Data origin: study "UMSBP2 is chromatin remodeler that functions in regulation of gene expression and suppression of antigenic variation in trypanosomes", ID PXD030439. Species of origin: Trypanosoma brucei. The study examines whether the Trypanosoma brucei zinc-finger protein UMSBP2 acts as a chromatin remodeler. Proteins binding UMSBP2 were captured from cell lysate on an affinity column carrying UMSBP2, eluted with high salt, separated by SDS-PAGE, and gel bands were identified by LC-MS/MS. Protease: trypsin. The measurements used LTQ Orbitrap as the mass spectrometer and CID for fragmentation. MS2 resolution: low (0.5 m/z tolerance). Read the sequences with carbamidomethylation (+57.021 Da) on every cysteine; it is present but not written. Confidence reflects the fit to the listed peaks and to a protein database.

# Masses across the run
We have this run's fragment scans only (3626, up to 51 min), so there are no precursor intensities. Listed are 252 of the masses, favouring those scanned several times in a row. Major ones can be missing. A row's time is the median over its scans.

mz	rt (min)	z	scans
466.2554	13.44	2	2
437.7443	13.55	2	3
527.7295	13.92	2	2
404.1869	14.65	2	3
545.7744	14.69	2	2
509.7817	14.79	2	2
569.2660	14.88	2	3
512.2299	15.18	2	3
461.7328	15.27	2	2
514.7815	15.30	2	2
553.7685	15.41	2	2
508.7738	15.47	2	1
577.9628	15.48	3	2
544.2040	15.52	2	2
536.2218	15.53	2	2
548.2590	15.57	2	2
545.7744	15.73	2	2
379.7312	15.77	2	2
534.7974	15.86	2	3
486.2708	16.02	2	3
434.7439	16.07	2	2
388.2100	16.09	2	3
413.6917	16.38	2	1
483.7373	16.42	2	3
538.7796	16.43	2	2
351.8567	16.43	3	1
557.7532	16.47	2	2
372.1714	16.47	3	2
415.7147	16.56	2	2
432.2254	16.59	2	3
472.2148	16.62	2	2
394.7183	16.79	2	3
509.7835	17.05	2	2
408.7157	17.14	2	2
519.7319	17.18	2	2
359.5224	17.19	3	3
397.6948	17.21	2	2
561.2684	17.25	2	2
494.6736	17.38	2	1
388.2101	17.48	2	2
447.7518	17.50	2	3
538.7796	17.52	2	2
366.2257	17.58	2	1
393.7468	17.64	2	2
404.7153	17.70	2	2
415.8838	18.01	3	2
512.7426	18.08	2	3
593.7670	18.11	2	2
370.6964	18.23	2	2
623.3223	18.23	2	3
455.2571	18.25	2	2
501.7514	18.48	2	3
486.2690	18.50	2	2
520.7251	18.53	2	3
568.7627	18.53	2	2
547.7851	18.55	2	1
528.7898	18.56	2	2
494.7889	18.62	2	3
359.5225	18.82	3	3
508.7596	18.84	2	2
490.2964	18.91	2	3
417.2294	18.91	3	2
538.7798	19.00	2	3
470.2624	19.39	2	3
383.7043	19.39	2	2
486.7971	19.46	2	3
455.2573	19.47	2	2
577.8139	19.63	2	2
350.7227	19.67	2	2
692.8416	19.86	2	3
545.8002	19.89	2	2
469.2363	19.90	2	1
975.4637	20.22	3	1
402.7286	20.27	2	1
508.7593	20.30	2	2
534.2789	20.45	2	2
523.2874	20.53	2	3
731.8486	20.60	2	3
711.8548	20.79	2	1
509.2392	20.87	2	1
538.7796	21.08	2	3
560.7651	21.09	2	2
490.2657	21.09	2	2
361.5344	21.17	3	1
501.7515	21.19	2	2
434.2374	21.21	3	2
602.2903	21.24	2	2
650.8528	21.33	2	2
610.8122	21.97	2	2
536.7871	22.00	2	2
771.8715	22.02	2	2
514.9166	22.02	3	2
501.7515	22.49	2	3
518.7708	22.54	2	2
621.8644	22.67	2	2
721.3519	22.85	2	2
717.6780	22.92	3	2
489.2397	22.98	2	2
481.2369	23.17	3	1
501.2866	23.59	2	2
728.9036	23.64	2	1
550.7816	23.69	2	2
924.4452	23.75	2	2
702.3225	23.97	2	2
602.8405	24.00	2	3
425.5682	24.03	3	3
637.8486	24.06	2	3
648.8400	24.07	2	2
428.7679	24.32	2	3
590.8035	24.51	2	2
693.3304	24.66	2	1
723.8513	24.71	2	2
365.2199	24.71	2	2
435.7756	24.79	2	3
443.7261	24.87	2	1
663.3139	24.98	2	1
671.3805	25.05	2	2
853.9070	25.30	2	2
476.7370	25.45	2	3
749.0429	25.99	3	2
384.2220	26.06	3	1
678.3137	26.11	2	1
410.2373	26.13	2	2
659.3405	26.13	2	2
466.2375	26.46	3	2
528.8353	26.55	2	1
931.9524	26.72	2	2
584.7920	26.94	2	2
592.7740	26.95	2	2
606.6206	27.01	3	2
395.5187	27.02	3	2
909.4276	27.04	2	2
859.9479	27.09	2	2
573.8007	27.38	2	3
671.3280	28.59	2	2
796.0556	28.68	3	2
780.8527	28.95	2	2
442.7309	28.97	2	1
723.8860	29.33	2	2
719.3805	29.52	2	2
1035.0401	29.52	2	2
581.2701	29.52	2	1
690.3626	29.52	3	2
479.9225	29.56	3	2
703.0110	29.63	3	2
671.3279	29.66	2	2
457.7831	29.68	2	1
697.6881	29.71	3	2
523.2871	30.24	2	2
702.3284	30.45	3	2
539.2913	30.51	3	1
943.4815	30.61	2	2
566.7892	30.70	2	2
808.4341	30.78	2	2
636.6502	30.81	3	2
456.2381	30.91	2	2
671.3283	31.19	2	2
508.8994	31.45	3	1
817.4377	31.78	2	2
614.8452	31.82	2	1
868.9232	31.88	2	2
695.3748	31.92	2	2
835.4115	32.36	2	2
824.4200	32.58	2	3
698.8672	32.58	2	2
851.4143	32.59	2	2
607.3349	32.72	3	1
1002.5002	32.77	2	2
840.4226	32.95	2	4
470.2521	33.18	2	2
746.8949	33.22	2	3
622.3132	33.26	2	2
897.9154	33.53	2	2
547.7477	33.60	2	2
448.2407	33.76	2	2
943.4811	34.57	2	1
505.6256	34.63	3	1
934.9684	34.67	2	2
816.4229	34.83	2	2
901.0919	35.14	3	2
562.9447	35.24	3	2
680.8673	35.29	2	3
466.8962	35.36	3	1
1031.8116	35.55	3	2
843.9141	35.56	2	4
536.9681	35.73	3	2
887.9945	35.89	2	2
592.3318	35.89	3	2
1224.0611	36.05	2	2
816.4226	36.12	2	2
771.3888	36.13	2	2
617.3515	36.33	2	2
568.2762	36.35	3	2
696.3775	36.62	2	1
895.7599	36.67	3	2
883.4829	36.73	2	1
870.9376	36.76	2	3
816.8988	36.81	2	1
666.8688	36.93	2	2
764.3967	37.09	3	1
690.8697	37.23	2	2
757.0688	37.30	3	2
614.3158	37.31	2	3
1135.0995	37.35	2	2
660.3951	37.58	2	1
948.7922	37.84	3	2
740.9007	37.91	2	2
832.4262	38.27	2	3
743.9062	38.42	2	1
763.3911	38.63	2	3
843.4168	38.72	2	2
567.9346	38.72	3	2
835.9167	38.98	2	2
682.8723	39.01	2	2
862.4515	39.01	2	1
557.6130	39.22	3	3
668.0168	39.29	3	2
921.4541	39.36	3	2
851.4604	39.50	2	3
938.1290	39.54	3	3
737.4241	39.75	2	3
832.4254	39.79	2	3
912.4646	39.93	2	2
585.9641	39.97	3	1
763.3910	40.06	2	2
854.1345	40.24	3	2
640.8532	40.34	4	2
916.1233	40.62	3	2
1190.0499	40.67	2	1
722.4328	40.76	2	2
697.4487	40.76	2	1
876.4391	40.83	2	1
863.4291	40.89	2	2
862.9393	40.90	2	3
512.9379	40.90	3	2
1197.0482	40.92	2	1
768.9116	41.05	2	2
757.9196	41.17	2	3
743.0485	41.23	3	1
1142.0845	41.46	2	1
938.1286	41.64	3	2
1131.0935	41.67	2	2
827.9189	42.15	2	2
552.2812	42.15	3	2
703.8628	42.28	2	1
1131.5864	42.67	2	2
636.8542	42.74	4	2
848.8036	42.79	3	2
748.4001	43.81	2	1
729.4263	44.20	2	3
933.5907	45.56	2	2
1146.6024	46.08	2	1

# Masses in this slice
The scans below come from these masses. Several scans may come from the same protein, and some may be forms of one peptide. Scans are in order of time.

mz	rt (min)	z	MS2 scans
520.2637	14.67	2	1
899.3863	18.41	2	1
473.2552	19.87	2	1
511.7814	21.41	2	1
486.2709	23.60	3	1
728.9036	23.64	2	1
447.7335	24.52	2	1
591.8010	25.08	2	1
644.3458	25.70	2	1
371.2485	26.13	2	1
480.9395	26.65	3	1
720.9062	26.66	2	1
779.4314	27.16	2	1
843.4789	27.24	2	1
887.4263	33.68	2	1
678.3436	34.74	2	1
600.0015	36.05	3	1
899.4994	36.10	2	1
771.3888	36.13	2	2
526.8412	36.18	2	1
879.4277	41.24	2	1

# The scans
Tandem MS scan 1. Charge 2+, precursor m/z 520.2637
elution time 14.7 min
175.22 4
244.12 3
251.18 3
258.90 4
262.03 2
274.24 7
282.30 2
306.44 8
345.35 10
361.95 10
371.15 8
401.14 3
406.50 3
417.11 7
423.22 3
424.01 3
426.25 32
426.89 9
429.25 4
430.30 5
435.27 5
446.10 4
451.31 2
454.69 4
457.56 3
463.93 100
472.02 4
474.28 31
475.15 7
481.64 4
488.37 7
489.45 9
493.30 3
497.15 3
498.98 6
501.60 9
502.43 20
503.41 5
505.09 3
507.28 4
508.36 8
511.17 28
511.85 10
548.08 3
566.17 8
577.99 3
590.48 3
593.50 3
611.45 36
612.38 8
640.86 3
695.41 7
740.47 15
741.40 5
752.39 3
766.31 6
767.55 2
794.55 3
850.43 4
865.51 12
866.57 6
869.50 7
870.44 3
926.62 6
Assignments: y1+ at 175.22; y2+ at 274.24; b3-H2O+ at 282.30; y5++ at 306.44; y3+ at 345.35; y6-H2O++ at 361.95; y6++ at 371.15; y7-H2O++ at 426.25; b4+ at 429.25; y8++ at 463.93; y4+ at 474.28; y4+ 13C at 475.15; prec-H2O++ at 511.17; y5-H2O+ at 593.50; y5+ at 611.45; y5+ 13C at 612.38; b6+ at 695.41; y6+ at 740.47; y6+ 13C at 741.40; b8+ at 865.51; b8+ 13C at 866.57; y7+ at 869.50; y7+ 13C at 870.44; y8+ at 926.62
Proposed peptide: IGEEHEAVR
Confidence: near certain, 99%
Could also be: none found

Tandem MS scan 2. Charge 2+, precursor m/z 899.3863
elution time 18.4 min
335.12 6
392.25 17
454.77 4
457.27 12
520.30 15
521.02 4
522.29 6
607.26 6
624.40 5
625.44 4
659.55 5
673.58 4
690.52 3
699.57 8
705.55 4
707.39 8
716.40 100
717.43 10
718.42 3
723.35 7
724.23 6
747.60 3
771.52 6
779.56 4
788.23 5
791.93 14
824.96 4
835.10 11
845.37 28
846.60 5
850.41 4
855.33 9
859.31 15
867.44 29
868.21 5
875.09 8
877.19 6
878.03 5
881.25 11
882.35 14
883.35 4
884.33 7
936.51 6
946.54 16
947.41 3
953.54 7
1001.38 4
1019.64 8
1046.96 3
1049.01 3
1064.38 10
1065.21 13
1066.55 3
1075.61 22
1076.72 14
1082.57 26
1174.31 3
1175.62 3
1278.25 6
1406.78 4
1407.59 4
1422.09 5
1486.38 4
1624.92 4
Assignments: y3+ at 392.25; y4+ at 520.30; b5-NH3+ at 607.26; b5+ at 624.40; y6+ at 716.40; y6+ 13C at 717.43; b6+ at 723.35; y13++ at 791.93; y7+ at 845.37; b8-NH3+ at 936.51; y8+ at 946.54; y8+ 13C at 947.41; b8+ at 953.54; b9-H2O+ at 1064.38; y9+ at 1075.61; y9+ 13C at 1076.72; b9+ at 1082.57; b12+ at 1406.78; b12+ 13C at 1407.59
Proposed peptide: SQM(ox)NM(ox)VETEPVQGCR
Confidence: near certain, 99%
Could also be: none found

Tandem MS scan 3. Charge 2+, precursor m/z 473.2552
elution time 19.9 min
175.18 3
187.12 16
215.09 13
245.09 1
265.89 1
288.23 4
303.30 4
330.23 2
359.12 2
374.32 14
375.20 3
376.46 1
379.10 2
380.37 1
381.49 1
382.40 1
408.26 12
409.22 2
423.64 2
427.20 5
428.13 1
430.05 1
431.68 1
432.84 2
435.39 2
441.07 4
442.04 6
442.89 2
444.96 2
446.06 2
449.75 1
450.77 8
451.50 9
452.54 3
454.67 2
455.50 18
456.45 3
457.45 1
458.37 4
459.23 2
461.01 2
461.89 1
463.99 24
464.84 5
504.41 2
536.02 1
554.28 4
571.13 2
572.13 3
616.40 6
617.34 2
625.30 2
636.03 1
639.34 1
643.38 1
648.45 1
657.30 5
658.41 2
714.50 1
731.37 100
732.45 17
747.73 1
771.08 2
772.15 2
Assignments: y1+ at 175.18; a2+ at 187.12; b2+ at 215.09; y2+ at 303.30; b3+ at 330.23; y3+ at 374.32; y3+ 13C at 375.20; b5-H2O+ at 554.28; y5+ at 616.40; y5+ 13C at 617.34; b6-H2O+ at 625.30; y6+ at 731.37; y6+ 13C at 732.45
Proposed peptide: TIDEIAQR
Confidence: near certain, 99%
Could also be: none found

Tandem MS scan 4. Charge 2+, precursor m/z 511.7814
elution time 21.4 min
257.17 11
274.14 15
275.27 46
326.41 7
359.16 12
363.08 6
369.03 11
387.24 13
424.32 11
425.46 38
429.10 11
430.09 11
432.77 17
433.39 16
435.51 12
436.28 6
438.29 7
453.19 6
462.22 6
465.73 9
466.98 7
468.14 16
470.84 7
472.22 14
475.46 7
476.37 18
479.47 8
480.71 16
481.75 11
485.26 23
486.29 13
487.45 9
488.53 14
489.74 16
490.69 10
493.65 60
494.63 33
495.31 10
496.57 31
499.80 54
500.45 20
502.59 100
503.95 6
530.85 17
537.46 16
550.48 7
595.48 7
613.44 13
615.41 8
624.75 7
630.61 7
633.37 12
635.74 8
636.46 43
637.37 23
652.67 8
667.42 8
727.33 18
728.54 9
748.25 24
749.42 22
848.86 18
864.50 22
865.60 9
Assignments: b3+ at 274.14; y2+ at 275.27; b4+ at 387.24; y7++ at 432.77; prec-H2O++ at 502.59; y4+ at 537.46; b6-H2O+ at 615.41; b6+ at 633.37; y5+ at 636.46; y5+ 13C at 637.37; y7+ at 864.50; y7+ 13C at 865.60
Proposed peptide: SADIVFDKK
Confidence: near certain, 99%
Could also be: none found

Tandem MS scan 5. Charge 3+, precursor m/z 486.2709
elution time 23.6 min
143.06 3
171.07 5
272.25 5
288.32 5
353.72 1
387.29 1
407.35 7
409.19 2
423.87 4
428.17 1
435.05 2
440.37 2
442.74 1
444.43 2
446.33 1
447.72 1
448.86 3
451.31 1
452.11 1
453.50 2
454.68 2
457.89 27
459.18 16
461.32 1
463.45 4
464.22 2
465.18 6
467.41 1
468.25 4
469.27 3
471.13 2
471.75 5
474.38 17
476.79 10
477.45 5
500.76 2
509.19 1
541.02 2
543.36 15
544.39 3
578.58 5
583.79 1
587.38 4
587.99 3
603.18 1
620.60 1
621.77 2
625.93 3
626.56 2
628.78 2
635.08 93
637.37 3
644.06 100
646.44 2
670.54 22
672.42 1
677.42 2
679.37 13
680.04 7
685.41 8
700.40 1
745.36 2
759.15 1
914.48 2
Assignments: a2+ at 143.06; b2+ at 171.07; y5++ at 272.25; b7++ at 407.35; b4+ at 440.37; b8++ at 457.89; y5+ at 543.36; y5+ 13C at 544.39; y10++ at 587.38; y11-H2O++ at 635.08; y11++ at 644.06; y12-H2O++ at 670.54; y12++ at 679.37; b8+ at 914.48
Proposed peptide: VALRPEM(ox)TPSLAR
Confidence: near certain, 99%
Could also be: none found

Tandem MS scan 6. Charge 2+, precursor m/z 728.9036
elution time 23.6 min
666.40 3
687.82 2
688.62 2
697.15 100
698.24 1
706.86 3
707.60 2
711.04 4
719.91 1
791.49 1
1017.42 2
Assignments: b6+ at 666.40
Proposed peptide: VALRPEM(ox)TPSLAR
Confidence: toss-up, 60%
Could also be: none found

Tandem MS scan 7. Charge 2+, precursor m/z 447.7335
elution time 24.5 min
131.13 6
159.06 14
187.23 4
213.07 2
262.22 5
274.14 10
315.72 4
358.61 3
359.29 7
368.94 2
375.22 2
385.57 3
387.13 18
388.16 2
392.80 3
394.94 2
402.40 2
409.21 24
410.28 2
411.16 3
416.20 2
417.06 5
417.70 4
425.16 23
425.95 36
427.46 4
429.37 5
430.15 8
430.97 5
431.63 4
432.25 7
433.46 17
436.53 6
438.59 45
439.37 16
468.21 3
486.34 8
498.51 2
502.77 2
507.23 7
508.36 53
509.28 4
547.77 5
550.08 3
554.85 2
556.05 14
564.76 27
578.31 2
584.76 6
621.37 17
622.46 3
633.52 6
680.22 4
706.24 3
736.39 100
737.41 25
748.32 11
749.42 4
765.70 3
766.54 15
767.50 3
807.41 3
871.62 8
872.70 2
Compared with scan 4, this peptide measures about 128.10 Da lighter. The peaks in common include scan 4's b3+ and b4+. Moved by the same mass: scan 4's y4+ to 409.21 (y3+ here), y5+ to 508.36 (y4+ here), y7+ to 736.39 (y6+ here).
Assignments: a2+ at 131.13; b2+ at 159.06; y2+ at 262.22; b3+ at 274.14; b4+ at 387.13; b4+ 13C at 388.16; y3+ at 409.21; y3+ 13C at 410.28; prec-H2O++ at 438.59; b5-H2O+ at 468.21; b5+ at 486.34; y4+ at 508.36; y4+ 13C at 509.28; y5+ at 621.37; y5+ 13C at 622.46; y6+ at 736.39; y6+ 13C at 737.41; b7+ at 748.32; b7+ 13C at 749.42; y7+ at 807.41
Proposed peptide: SADIVFDK
Confidence: near certain, 99%
Could also be: none found

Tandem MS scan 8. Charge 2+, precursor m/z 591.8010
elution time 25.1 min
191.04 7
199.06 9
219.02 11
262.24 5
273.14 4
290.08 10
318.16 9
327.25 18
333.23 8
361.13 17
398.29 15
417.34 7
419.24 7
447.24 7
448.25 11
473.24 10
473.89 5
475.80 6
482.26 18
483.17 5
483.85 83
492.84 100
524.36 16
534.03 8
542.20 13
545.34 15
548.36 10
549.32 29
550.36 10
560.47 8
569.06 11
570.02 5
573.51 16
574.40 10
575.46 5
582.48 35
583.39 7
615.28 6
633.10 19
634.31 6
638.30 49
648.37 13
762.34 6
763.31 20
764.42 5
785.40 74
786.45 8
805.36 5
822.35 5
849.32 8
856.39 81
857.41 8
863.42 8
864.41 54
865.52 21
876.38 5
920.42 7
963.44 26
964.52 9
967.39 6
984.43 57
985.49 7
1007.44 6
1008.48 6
Assignments: b2+ at 199.06; y2-NH3+ at 273.14; y2+ at 290.08; b3+ at 327.25; y3+ at 361.13; b4+ at 398.29; y8-H2O++ at 483.85; y8++ at 492.84; y4+ at 524.36; y9++ at 542.20; b5+ at 545.34; prec-H2O++ at 582.48; y5+ at 638.30; y6+ at 785.40; y6+ 13C at 786.45; b7-NH3+ at 805.36; b7+ at 822.35; y7+ at 856.39; y7+ 13C at 857.41; b8-NH3+ at 876.38; y8-NH3+ at 967.39; y8+ at 984.43; y8+ 13C at 985.49; b9+ at 1008.48
Proposed peptide: VVQAFNYADR
Confidence: near certain, 99%
Could also be: none found

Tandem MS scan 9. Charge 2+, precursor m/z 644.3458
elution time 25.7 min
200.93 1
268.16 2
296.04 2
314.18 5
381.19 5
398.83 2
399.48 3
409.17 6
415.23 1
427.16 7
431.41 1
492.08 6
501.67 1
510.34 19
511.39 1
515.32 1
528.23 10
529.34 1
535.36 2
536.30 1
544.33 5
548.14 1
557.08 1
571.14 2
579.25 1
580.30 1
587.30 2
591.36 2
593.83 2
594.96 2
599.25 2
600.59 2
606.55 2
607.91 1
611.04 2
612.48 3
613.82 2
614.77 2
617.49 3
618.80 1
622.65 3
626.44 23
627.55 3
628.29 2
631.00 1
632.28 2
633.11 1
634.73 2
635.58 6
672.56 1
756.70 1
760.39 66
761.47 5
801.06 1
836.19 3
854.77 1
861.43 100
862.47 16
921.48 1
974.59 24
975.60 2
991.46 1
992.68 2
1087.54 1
Assignments: b3+ at 314.18; y8++ at 381.19; b4-H2O+ at 409.17; b4+ at 427.16; b5-H2O+ at 510.34; b5-H2O+ 13C at 511.39; b5+ at 528.23; b5+ 13C at 529.34; y11++ at 544.33; prec-H2O++ at 635.58; y8+ at 760.39; y8+ 13C at 761.47; y9+ at 861.43; y9+ 13C at 862.47; y10+ at 974.59; y10+ 13C at 975.60
Proposed peptide: EALITPDGGSLSK
Confidence: near certain, 99%
Could also be: none found

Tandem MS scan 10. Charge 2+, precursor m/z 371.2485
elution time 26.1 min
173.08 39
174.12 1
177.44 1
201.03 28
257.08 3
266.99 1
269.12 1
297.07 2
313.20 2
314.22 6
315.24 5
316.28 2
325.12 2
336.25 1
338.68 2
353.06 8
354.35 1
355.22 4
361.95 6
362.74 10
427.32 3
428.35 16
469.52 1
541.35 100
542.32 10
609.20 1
Assignments: a2+ at 173.08; b2+ at 201.03; b3+ at 314.22; y3+ at 315.24; b4+ at 427.32; y4+ at 428.35; y5+ at 541.35; y5+ 13C at 542.32
Proposed peptide: SLLLPAK
Confidence: likely, 65%
Could also be: none found

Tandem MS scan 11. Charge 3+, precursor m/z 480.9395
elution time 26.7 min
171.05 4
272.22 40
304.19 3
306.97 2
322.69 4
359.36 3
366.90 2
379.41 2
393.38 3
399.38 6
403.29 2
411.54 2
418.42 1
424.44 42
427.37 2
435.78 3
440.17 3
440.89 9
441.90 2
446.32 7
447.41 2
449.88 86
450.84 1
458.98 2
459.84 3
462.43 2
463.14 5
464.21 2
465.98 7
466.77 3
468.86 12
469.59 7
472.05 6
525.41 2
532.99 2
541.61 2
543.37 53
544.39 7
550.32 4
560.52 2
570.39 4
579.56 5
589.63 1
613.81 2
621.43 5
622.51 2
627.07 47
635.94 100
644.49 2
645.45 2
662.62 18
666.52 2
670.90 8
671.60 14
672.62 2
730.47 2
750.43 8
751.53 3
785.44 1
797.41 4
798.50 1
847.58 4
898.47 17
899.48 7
Against scan 5, this peptide measures about 15.99 Da lighter. Shared peaks include scan 5's b2+, y5+ and y5++. Moved by the same mass, divided by the ion's charge: scan 5's b7++ to 399.38, b8+ to 898.47, b8++ to 449.88, y11++ to 635.94, y12++ to 671.60.
Assignments: b2+ at 171.05; y5++ at 272.22; y6++ at 322.69; y3+ at 359.36; b7++ at 399.38; y11+++ at 424.44; b8-H2O++ at 440.89; y4+ at 446.32; y4+ 13C at 447.41; b8++ at 449.88; y5+ at 543.37; y5+ 13C at 544.39; y11-H2O++ at 627.07; y11++ at 635.94; y6+ at 644.49; y12-H2O++ at 662.62; y12++ at 671.60; b7+ at 797.41; b7+ 13C at 798.50; b8+ at 898.47; b8+ 13C at 899.48
Proposed peptide: VALRPEMTPSLAR
Confidence: near certain, 99%
Could also be: none found

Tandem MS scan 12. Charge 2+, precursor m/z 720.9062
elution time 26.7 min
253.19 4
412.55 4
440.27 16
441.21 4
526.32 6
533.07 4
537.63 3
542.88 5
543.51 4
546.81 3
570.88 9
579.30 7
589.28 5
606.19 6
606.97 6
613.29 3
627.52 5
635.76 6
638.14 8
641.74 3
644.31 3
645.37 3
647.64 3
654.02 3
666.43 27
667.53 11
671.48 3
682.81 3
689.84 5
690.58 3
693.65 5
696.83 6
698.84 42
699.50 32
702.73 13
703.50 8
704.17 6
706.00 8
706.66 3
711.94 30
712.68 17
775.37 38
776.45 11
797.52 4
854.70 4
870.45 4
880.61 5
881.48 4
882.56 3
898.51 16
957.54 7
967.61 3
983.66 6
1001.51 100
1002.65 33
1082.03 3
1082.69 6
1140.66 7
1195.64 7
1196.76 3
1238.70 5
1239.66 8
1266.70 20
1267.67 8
Same neutral mass as scan 11, at another charge and at about the same time. Shared peaks include scan 11's b7+, b8+, y6+ and y12++.
Assignments: b4+ at 440.27; b4+ 13C at 441.21; y5-NH3+ at 526.32; y10++ at 579.30; y6+ at 644.31; b6+ at 666.43; b6+ 13C at 667.53; y12++ at 671.48; prec-H2O++ at 711.94; prec-NH3++ at 712.68; y7+ at 775.37; y7+ 13C at 776.45; b7+ at 797.52; a8+ at 870.45; b8-H2O+ at 880.61; b8+ at 898.51; y9+ at 1001.51; y9+ 13C at 1002.65; b10+ at 1082.69; y10-NH3+ at 1140.66; b11+ at 1195.64; b11+ 13C at 1196.76; a12+ at 1238.70; b12+ at 1266.70; b12+ 13C at 1267.67
Proposed peptide: VALRPEMTPSLAR
Confidence: near certain, 99%
Could also be: none found

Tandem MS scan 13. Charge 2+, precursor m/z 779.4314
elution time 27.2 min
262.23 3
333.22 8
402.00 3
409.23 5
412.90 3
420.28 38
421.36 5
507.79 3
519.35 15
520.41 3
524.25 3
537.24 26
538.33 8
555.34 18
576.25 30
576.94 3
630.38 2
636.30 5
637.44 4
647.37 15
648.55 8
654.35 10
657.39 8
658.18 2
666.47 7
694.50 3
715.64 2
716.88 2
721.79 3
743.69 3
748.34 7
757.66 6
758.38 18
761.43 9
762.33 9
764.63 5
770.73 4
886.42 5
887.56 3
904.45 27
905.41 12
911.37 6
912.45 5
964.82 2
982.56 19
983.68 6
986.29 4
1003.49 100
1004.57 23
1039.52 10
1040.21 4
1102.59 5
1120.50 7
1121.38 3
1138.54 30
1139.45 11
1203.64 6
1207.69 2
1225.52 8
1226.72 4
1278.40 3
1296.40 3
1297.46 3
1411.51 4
Assignments: y2+ at 262.23; y3+ at 333.22; y4+ at 420.28; y4+ 13C at 421.36; y5+ at 519.35; y5+ 13C at 520.41; b5-H2O+ at 537.24; b5+ at 555.34; y6+ at 576.25; y7-NH3+ at 630.38; b6-H2O+ at 636.30; y7+ at 647.37; y7+ 13C at 648.55; b6+ at 654.35; y13++ at 666.47; y8-NH3+ at 758.38; y9-H2O+ at 886.42; y9-H2O+ 13C at 887.56; y9+ at 904.45; y9+ 13C at 905.41; b8+ at 911.37; b9+ at 982.56; b9+ 13C at 983.68; y10+ at 1003.49; y10+ 13C at 1004.57; b10+ at 1039.52; y11+ at 1102.59; b11+ at 1138.54; b11+ 13C at 1139.45; y12+ at 1203.64; b12-H2O+ at 1207.69; b12+ at 1225.52
Proposed peptide: ILQTVVEQAGVSADK
Confidence: near certain, 99%
Could also be: none found

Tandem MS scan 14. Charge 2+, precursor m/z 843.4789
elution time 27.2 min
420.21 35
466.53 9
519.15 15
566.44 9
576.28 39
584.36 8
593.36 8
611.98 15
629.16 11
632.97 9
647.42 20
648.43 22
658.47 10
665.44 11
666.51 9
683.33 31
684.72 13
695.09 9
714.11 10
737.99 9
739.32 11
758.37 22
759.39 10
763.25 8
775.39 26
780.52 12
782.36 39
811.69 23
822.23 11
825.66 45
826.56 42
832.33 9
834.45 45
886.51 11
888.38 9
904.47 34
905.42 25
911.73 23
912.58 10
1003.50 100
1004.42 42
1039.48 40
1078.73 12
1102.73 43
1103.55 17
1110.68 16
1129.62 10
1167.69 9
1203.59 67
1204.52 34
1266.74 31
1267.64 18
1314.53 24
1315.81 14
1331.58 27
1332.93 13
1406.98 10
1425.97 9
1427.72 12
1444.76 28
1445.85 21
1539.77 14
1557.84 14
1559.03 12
Against scan 13, this peptide measures about 128.09 Da heavier. Recurring here: that scan's y4+, y5+, y6+, y7+, y9+, y10+, y11+ and y12+. Shifted by that mass: scan 13's b5+ to 683.33 (b6+ here), b6+ to 782.36 (b7+ here), b8+ to 1039.48 (b9+ here), b9+ to 1110.68 (b10+ here), b10+ to 1167.69 (b11+ here).
Assignments: y4+ at 420.21; y5+ at 519.15; b5-H2O+ at 566.44; y6+ at 576.28; b5+ at 584.36; y7+ at 647.42; b6-H2O+ at 665.44; b6+ at 683.33; y8-NH3+ at 758.37; y8-NH3+ 13C at 759.39; y8+ at 775.39; b7+ at 782.36; prec-H2O++ at 834.45; y9+ at 904.47; y9+ 13C at 905.42; y10+ at 1003.50; y10+ 13C at 1004.42; b9+ at 1039.48; y11+ at 1102.73; y11+ 13C at 1103.55; b10+ at 1110.68; b11+ at 1167.69; y12+ at 1203.59; y12+ 13C at 1204.52; b12+ at 1266.74; b12+ 13C at 1267.64; y13+ at 1331.58; y14-NH3+ at 1427.72; y14+ at 1444.76; y14+ 13C at 1445.85; b15+ at 1539.77; y15+ at 1557.84; y15+ 13C at 1559.03
Proposed peptide: KILQTVVEQAGVSADK
Confidence: near certain, 99%
Could also be: none found

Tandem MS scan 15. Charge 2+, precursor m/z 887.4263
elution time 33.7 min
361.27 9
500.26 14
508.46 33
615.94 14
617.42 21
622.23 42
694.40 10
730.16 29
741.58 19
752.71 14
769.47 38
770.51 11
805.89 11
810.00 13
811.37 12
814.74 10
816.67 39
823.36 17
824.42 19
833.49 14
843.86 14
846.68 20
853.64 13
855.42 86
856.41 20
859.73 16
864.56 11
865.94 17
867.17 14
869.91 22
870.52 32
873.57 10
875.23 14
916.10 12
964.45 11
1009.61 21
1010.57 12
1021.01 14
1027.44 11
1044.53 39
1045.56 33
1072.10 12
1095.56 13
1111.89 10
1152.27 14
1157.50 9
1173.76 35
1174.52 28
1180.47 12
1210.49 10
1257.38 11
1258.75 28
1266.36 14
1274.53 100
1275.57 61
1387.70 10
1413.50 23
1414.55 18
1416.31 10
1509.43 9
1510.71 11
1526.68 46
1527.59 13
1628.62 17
Assignments: y3+ at 361.27; b5+ at 500.26; y4+ at 508.46; y5+ at 622.23; y11++ at 694.40; b7+ at 730.16; y6+ at 769.47; y6+ 13C at 770.51; y13++ at 823.36; y8-NH3+ at 1027.44; y8+ at 1044.53; y8+ 13C at 1045.56; y9+ at 1173.76; b11+ at 1266.36; y10+ at 1274.53; y10+ 13C at 1275.57; y11+ at 1387.70; b12+ at 1413.50; b12+ 13C at 1414.55; b13+ at 1526.68; b13+ 13C at 1527.59
Proposed peptide: AGEEITEQM(ox)FNFITK
Confidence: near certain, 99%
Could also be: none found

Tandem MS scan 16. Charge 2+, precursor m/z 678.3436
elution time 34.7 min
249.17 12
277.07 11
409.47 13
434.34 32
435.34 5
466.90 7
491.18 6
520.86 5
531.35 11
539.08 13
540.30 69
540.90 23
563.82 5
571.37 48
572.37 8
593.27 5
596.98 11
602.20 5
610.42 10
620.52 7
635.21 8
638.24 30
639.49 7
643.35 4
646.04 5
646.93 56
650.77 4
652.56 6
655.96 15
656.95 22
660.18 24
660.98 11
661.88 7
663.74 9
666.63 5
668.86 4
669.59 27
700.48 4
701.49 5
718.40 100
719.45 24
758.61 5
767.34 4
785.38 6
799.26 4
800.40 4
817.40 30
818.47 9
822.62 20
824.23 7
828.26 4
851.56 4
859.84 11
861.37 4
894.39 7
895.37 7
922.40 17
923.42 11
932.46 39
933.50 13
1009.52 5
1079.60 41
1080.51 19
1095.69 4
Assignments: a2+ at 249.17; b2+ at 277.07; y7++ at 409.47; y4+ at 434.34; y4+ 13C at 435.34; y8++ at 466.90; y9-H2O++ at 531.35; b4+ at 539.08; y9++ at 540.30; y5+ at 571.37; y5+ 13C at 572.37; y10++ at 596.98; b5+ at 638.24; prec-H2O++ at 669.59; y6-H2O+ at 700.48; y6+ at 718.40; y6+ 13C at 719.45; b6-H2O+ at 767.34; b6+ at 785.38; y7+ at 817.40; y7+ 13C at 818.47; b7+ at 922.40; b7+ 13C at 923.42; y8+ at 932.46; y8+ 13C at 933.50; b8+ at 1009.52; y9+ at 1079.60; y9+ 13C at 1080.51
Proposed peptide: YLFDVFHSTAR
Confidence: near certain, 99%
Could also be: none found

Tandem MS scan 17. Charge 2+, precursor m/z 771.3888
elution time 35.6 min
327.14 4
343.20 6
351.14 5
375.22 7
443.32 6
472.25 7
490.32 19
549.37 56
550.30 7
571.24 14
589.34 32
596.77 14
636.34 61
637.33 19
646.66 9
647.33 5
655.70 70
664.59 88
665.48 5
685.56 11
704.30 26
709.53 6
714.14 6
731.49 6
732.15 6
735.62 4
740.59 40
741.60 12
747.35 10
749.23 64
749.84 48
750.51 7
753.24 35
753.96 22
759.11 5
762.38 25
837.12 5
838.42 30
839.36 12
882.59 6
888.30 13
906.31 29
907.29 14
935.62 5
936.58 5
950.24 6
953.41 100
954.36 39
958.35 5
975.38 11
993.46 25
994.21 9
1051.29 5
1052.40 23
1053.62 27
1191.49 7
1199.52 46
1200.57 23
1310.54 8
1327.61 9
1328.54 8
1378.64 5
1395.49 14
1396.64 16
Assignments: no ion series assigned
Proposed peptide: no confident match

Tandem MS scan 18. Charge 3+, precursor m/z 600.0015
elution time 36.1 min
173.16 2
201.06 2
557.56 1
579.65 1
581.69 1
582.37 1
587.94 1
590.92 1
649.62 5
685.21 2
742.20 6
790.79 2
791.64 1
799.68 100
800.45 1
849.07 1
Assignments: y11++ at 649.62; b7+ at 685.21; y13++ at 742.20; y14++ at 799.68
Proposed peptide: TVDNAALLAEIDQLRR
Confidence: very likely, 90%
Could also be: none found

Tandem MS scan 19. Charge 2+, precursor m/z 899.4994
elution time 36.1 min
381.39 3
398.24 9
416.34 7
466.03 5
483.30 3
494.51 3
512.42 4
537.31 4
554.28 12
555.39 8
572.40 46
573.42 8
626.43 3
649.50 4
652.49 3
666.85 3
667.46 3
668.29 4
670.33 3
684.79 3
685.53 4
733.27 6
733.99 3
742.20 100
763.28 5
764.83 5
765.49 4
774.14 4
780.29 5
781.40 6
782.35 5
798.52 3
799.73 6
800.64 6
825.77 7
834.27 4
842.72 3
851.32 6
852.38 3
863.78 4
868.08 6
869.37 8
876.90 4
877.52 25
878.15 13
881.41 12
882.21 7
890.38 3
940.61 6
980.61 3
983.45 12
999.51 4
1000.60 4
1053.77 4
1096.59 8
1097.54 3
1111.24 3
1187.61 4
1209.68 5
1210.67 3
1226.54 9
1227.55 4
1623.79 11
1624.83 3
Assignments: b5-H2O+ at 483.30; b6-H2O+ or y4-H2O+ at 554.28; y4+ at 572.40; y4+ 13C at 573.42; y11++ at 649.50; b7-H2O+ at 667.46; b7-NH3+ at 668.29; y5-NH3+ at 670.33; y12++ at 684.79; y13++ at 742.20; b8-H2O+ at 780.29; b8-NH3+ at 781.40; b8+ at 798.52; b9-H2O+ at 851.32; b9+ at 869.37; prec-H2O++ at 890.38; y8-NH3+ at 983.45; y8+ at 1000.60; y9-NH3+ at 1096.59; y9-NH3+ 13C at 1097.54; b12+ or y10+ at 1226.54; b15+ at 1623.79; b15+ 13C at 1624.83
Proposed peptide: TVDNAALLAEIDQLRR
Confidence: near certain, 99%
Could also be: none found

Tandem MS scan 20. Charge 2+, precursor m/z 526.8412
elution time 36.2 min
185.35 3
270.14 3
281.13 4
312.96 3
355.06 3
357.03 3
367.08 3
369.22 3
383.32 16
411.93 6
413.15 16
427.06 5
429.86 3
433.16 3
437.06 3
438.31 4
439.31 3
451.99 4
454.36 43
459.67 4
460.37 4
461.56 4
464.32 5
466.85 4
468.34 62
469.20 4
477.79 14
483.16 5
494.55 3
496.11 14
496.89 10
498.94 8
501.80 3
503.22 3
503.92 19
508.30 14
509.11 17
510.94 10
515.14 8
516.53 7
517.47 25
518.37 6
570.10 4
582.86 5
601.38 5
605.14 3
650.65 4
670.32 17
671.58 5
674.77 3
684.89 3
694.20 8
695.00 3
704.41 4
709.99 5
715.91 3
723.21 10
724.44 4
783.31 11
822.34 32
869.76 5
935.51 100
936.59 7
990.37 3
Assignments: b3+ at 270.14; a4+ at 355.06; b4+ or y7-H2O++ at 383.32; b9++ at 468.34; y6+ at 670.32; b7+ at 694.20; y7+ at 783.31; b8+ at 822.34; b9+ at 935.51; b9+ 13C at 936.59
Proposed peptide: GIVLPVDKIV
Confidence: very likely, 85%
Could also be: none found

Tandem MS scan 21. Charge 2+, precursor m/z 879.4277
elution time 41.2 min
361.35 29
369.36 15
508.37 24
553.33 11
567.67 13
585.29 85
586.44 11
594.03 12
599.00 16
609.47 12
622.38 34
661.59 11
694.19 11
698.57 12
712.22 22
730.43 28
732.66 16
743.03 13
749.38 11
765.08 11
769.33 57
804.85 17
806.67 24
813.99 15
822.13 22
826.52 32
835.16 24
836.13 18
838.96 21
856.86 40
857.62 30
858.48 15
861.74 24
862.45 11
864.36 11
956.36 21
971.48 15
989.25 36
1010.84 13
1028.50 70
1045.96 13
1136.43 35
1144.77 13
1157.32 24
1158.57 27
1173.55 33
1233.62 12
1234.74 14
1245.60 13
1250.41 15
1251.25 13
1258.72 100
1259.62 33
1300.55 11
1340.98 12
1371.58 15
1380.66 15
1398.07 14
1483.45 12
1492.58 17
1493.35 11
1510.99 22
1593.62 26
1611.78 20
Relative to scan 15, this peptide measures about 16.00 Da lighter. The peaks in common include scan 15's b7+, y3+, y4+, y5+ and y6+. Moved by the same mass: scan 15's b11+ to 1250.41, y8+ to 1028.50, y10+ to 1258.72, y11+ to 1371.58.
Assignments: y3+ at 361.35; b4-H2O+ at 369.36; y4+ at 508.37; y5+ at 622.38; b7-H2O+ at 712.22; b7+ at 730.43; y6+ at 769.33; b9-H2O+ at 971.48; b9+ at 989.25; y8+ at 1028.50; b10+ at 1136.43; b11-NH3+ at 1233.62; b11+ at 1250.41; b11+ 13C at 1251.25; y10+ at 1258.72; y10+ 13C at 1259.62; y11+ at 1371.58; b12-NH3+ at 1380.66; b13-H2O+ at 1492.58; b14-H2O+ at 1593.62; b14+ at 1611.78
Proposed peptide: AGEEITEQMFNFITK
Confidence: near certain, 99%
Could also be: none found

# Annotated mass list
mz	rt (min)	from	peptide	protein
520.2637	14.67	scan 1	IGEEHEAVR	Tb06.4M18.280
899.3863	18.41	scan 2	SQM(ox)NM(ox)VETEPVQGCR	Tb06.4M18.280
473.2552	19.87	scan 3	TIDEIAQR	Tb06.4M18.280
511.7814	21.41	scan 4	SADIVFDKK	Tb06.4M18.280
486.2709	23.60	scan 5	VALRPEM(ox)TPSLAR	Tb06.4M18.280
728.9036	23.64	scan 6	VALRPEM(ox)TPSLAR (uncertain)	Tb06.4M18.280, if the peptide is right
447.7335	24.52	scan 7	SADIVFDK	Tb06.4M18.280
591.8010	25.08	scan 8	VVQAFNYADR	Tb06.4M18.280
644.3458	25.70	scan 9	EALITPDGGSLSK	Tb06.4M18.280
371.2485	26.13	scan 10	SLLLPAK (uncertain)	Tb06.4M18.280, if the peptide is right
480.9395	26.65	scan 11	VALRPEMTPSLAR	Tb06.4M18.280
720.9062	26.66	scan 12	VALRPEMTPSLAR	Tb06.4M18.280
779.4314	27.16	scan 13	ILQTVVEQAGVSADK	Tb06.4M18.280
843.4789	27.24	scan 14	KILQTVVEQAGVSADK	Tb06.4M18.280
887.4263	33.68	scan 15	AGEEITEQM(ox)FNFITK	Tb06.4M18.280
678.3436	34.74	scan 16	YLFDVFHSTAR	Tb06.4M18.280
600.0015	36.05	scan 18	TVDNAALLAEIDQLRR	Tb06.4M18.280
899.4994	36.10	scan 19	TVDNAALLAEIDQLRR	Tb06.4M18.280
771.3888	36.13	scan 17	not assigned	-
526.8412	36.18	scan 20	GIVLPVDKIV	Tb06.4M18.280
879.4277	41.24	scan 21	AGEEITEQMFNFITK	Tb06.4M18.280

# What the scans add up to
- Scans 1, 2, 3, 4, 5, 7, 8, 9, 11, 12, 13, 14, 15, 16, 18, 19, 20 and 21: 14 peptides of histidine--tRNA ligase (Tb06.4M18.280, Q584V0). These scans cover residues 4-19, 25-37, 43-57, 69-79, 101-115, 120-132, 212-227, 271-287, 411-419, 421-430 and 468-477 of its 477 residues. Scans 6 and 10 may belong here too.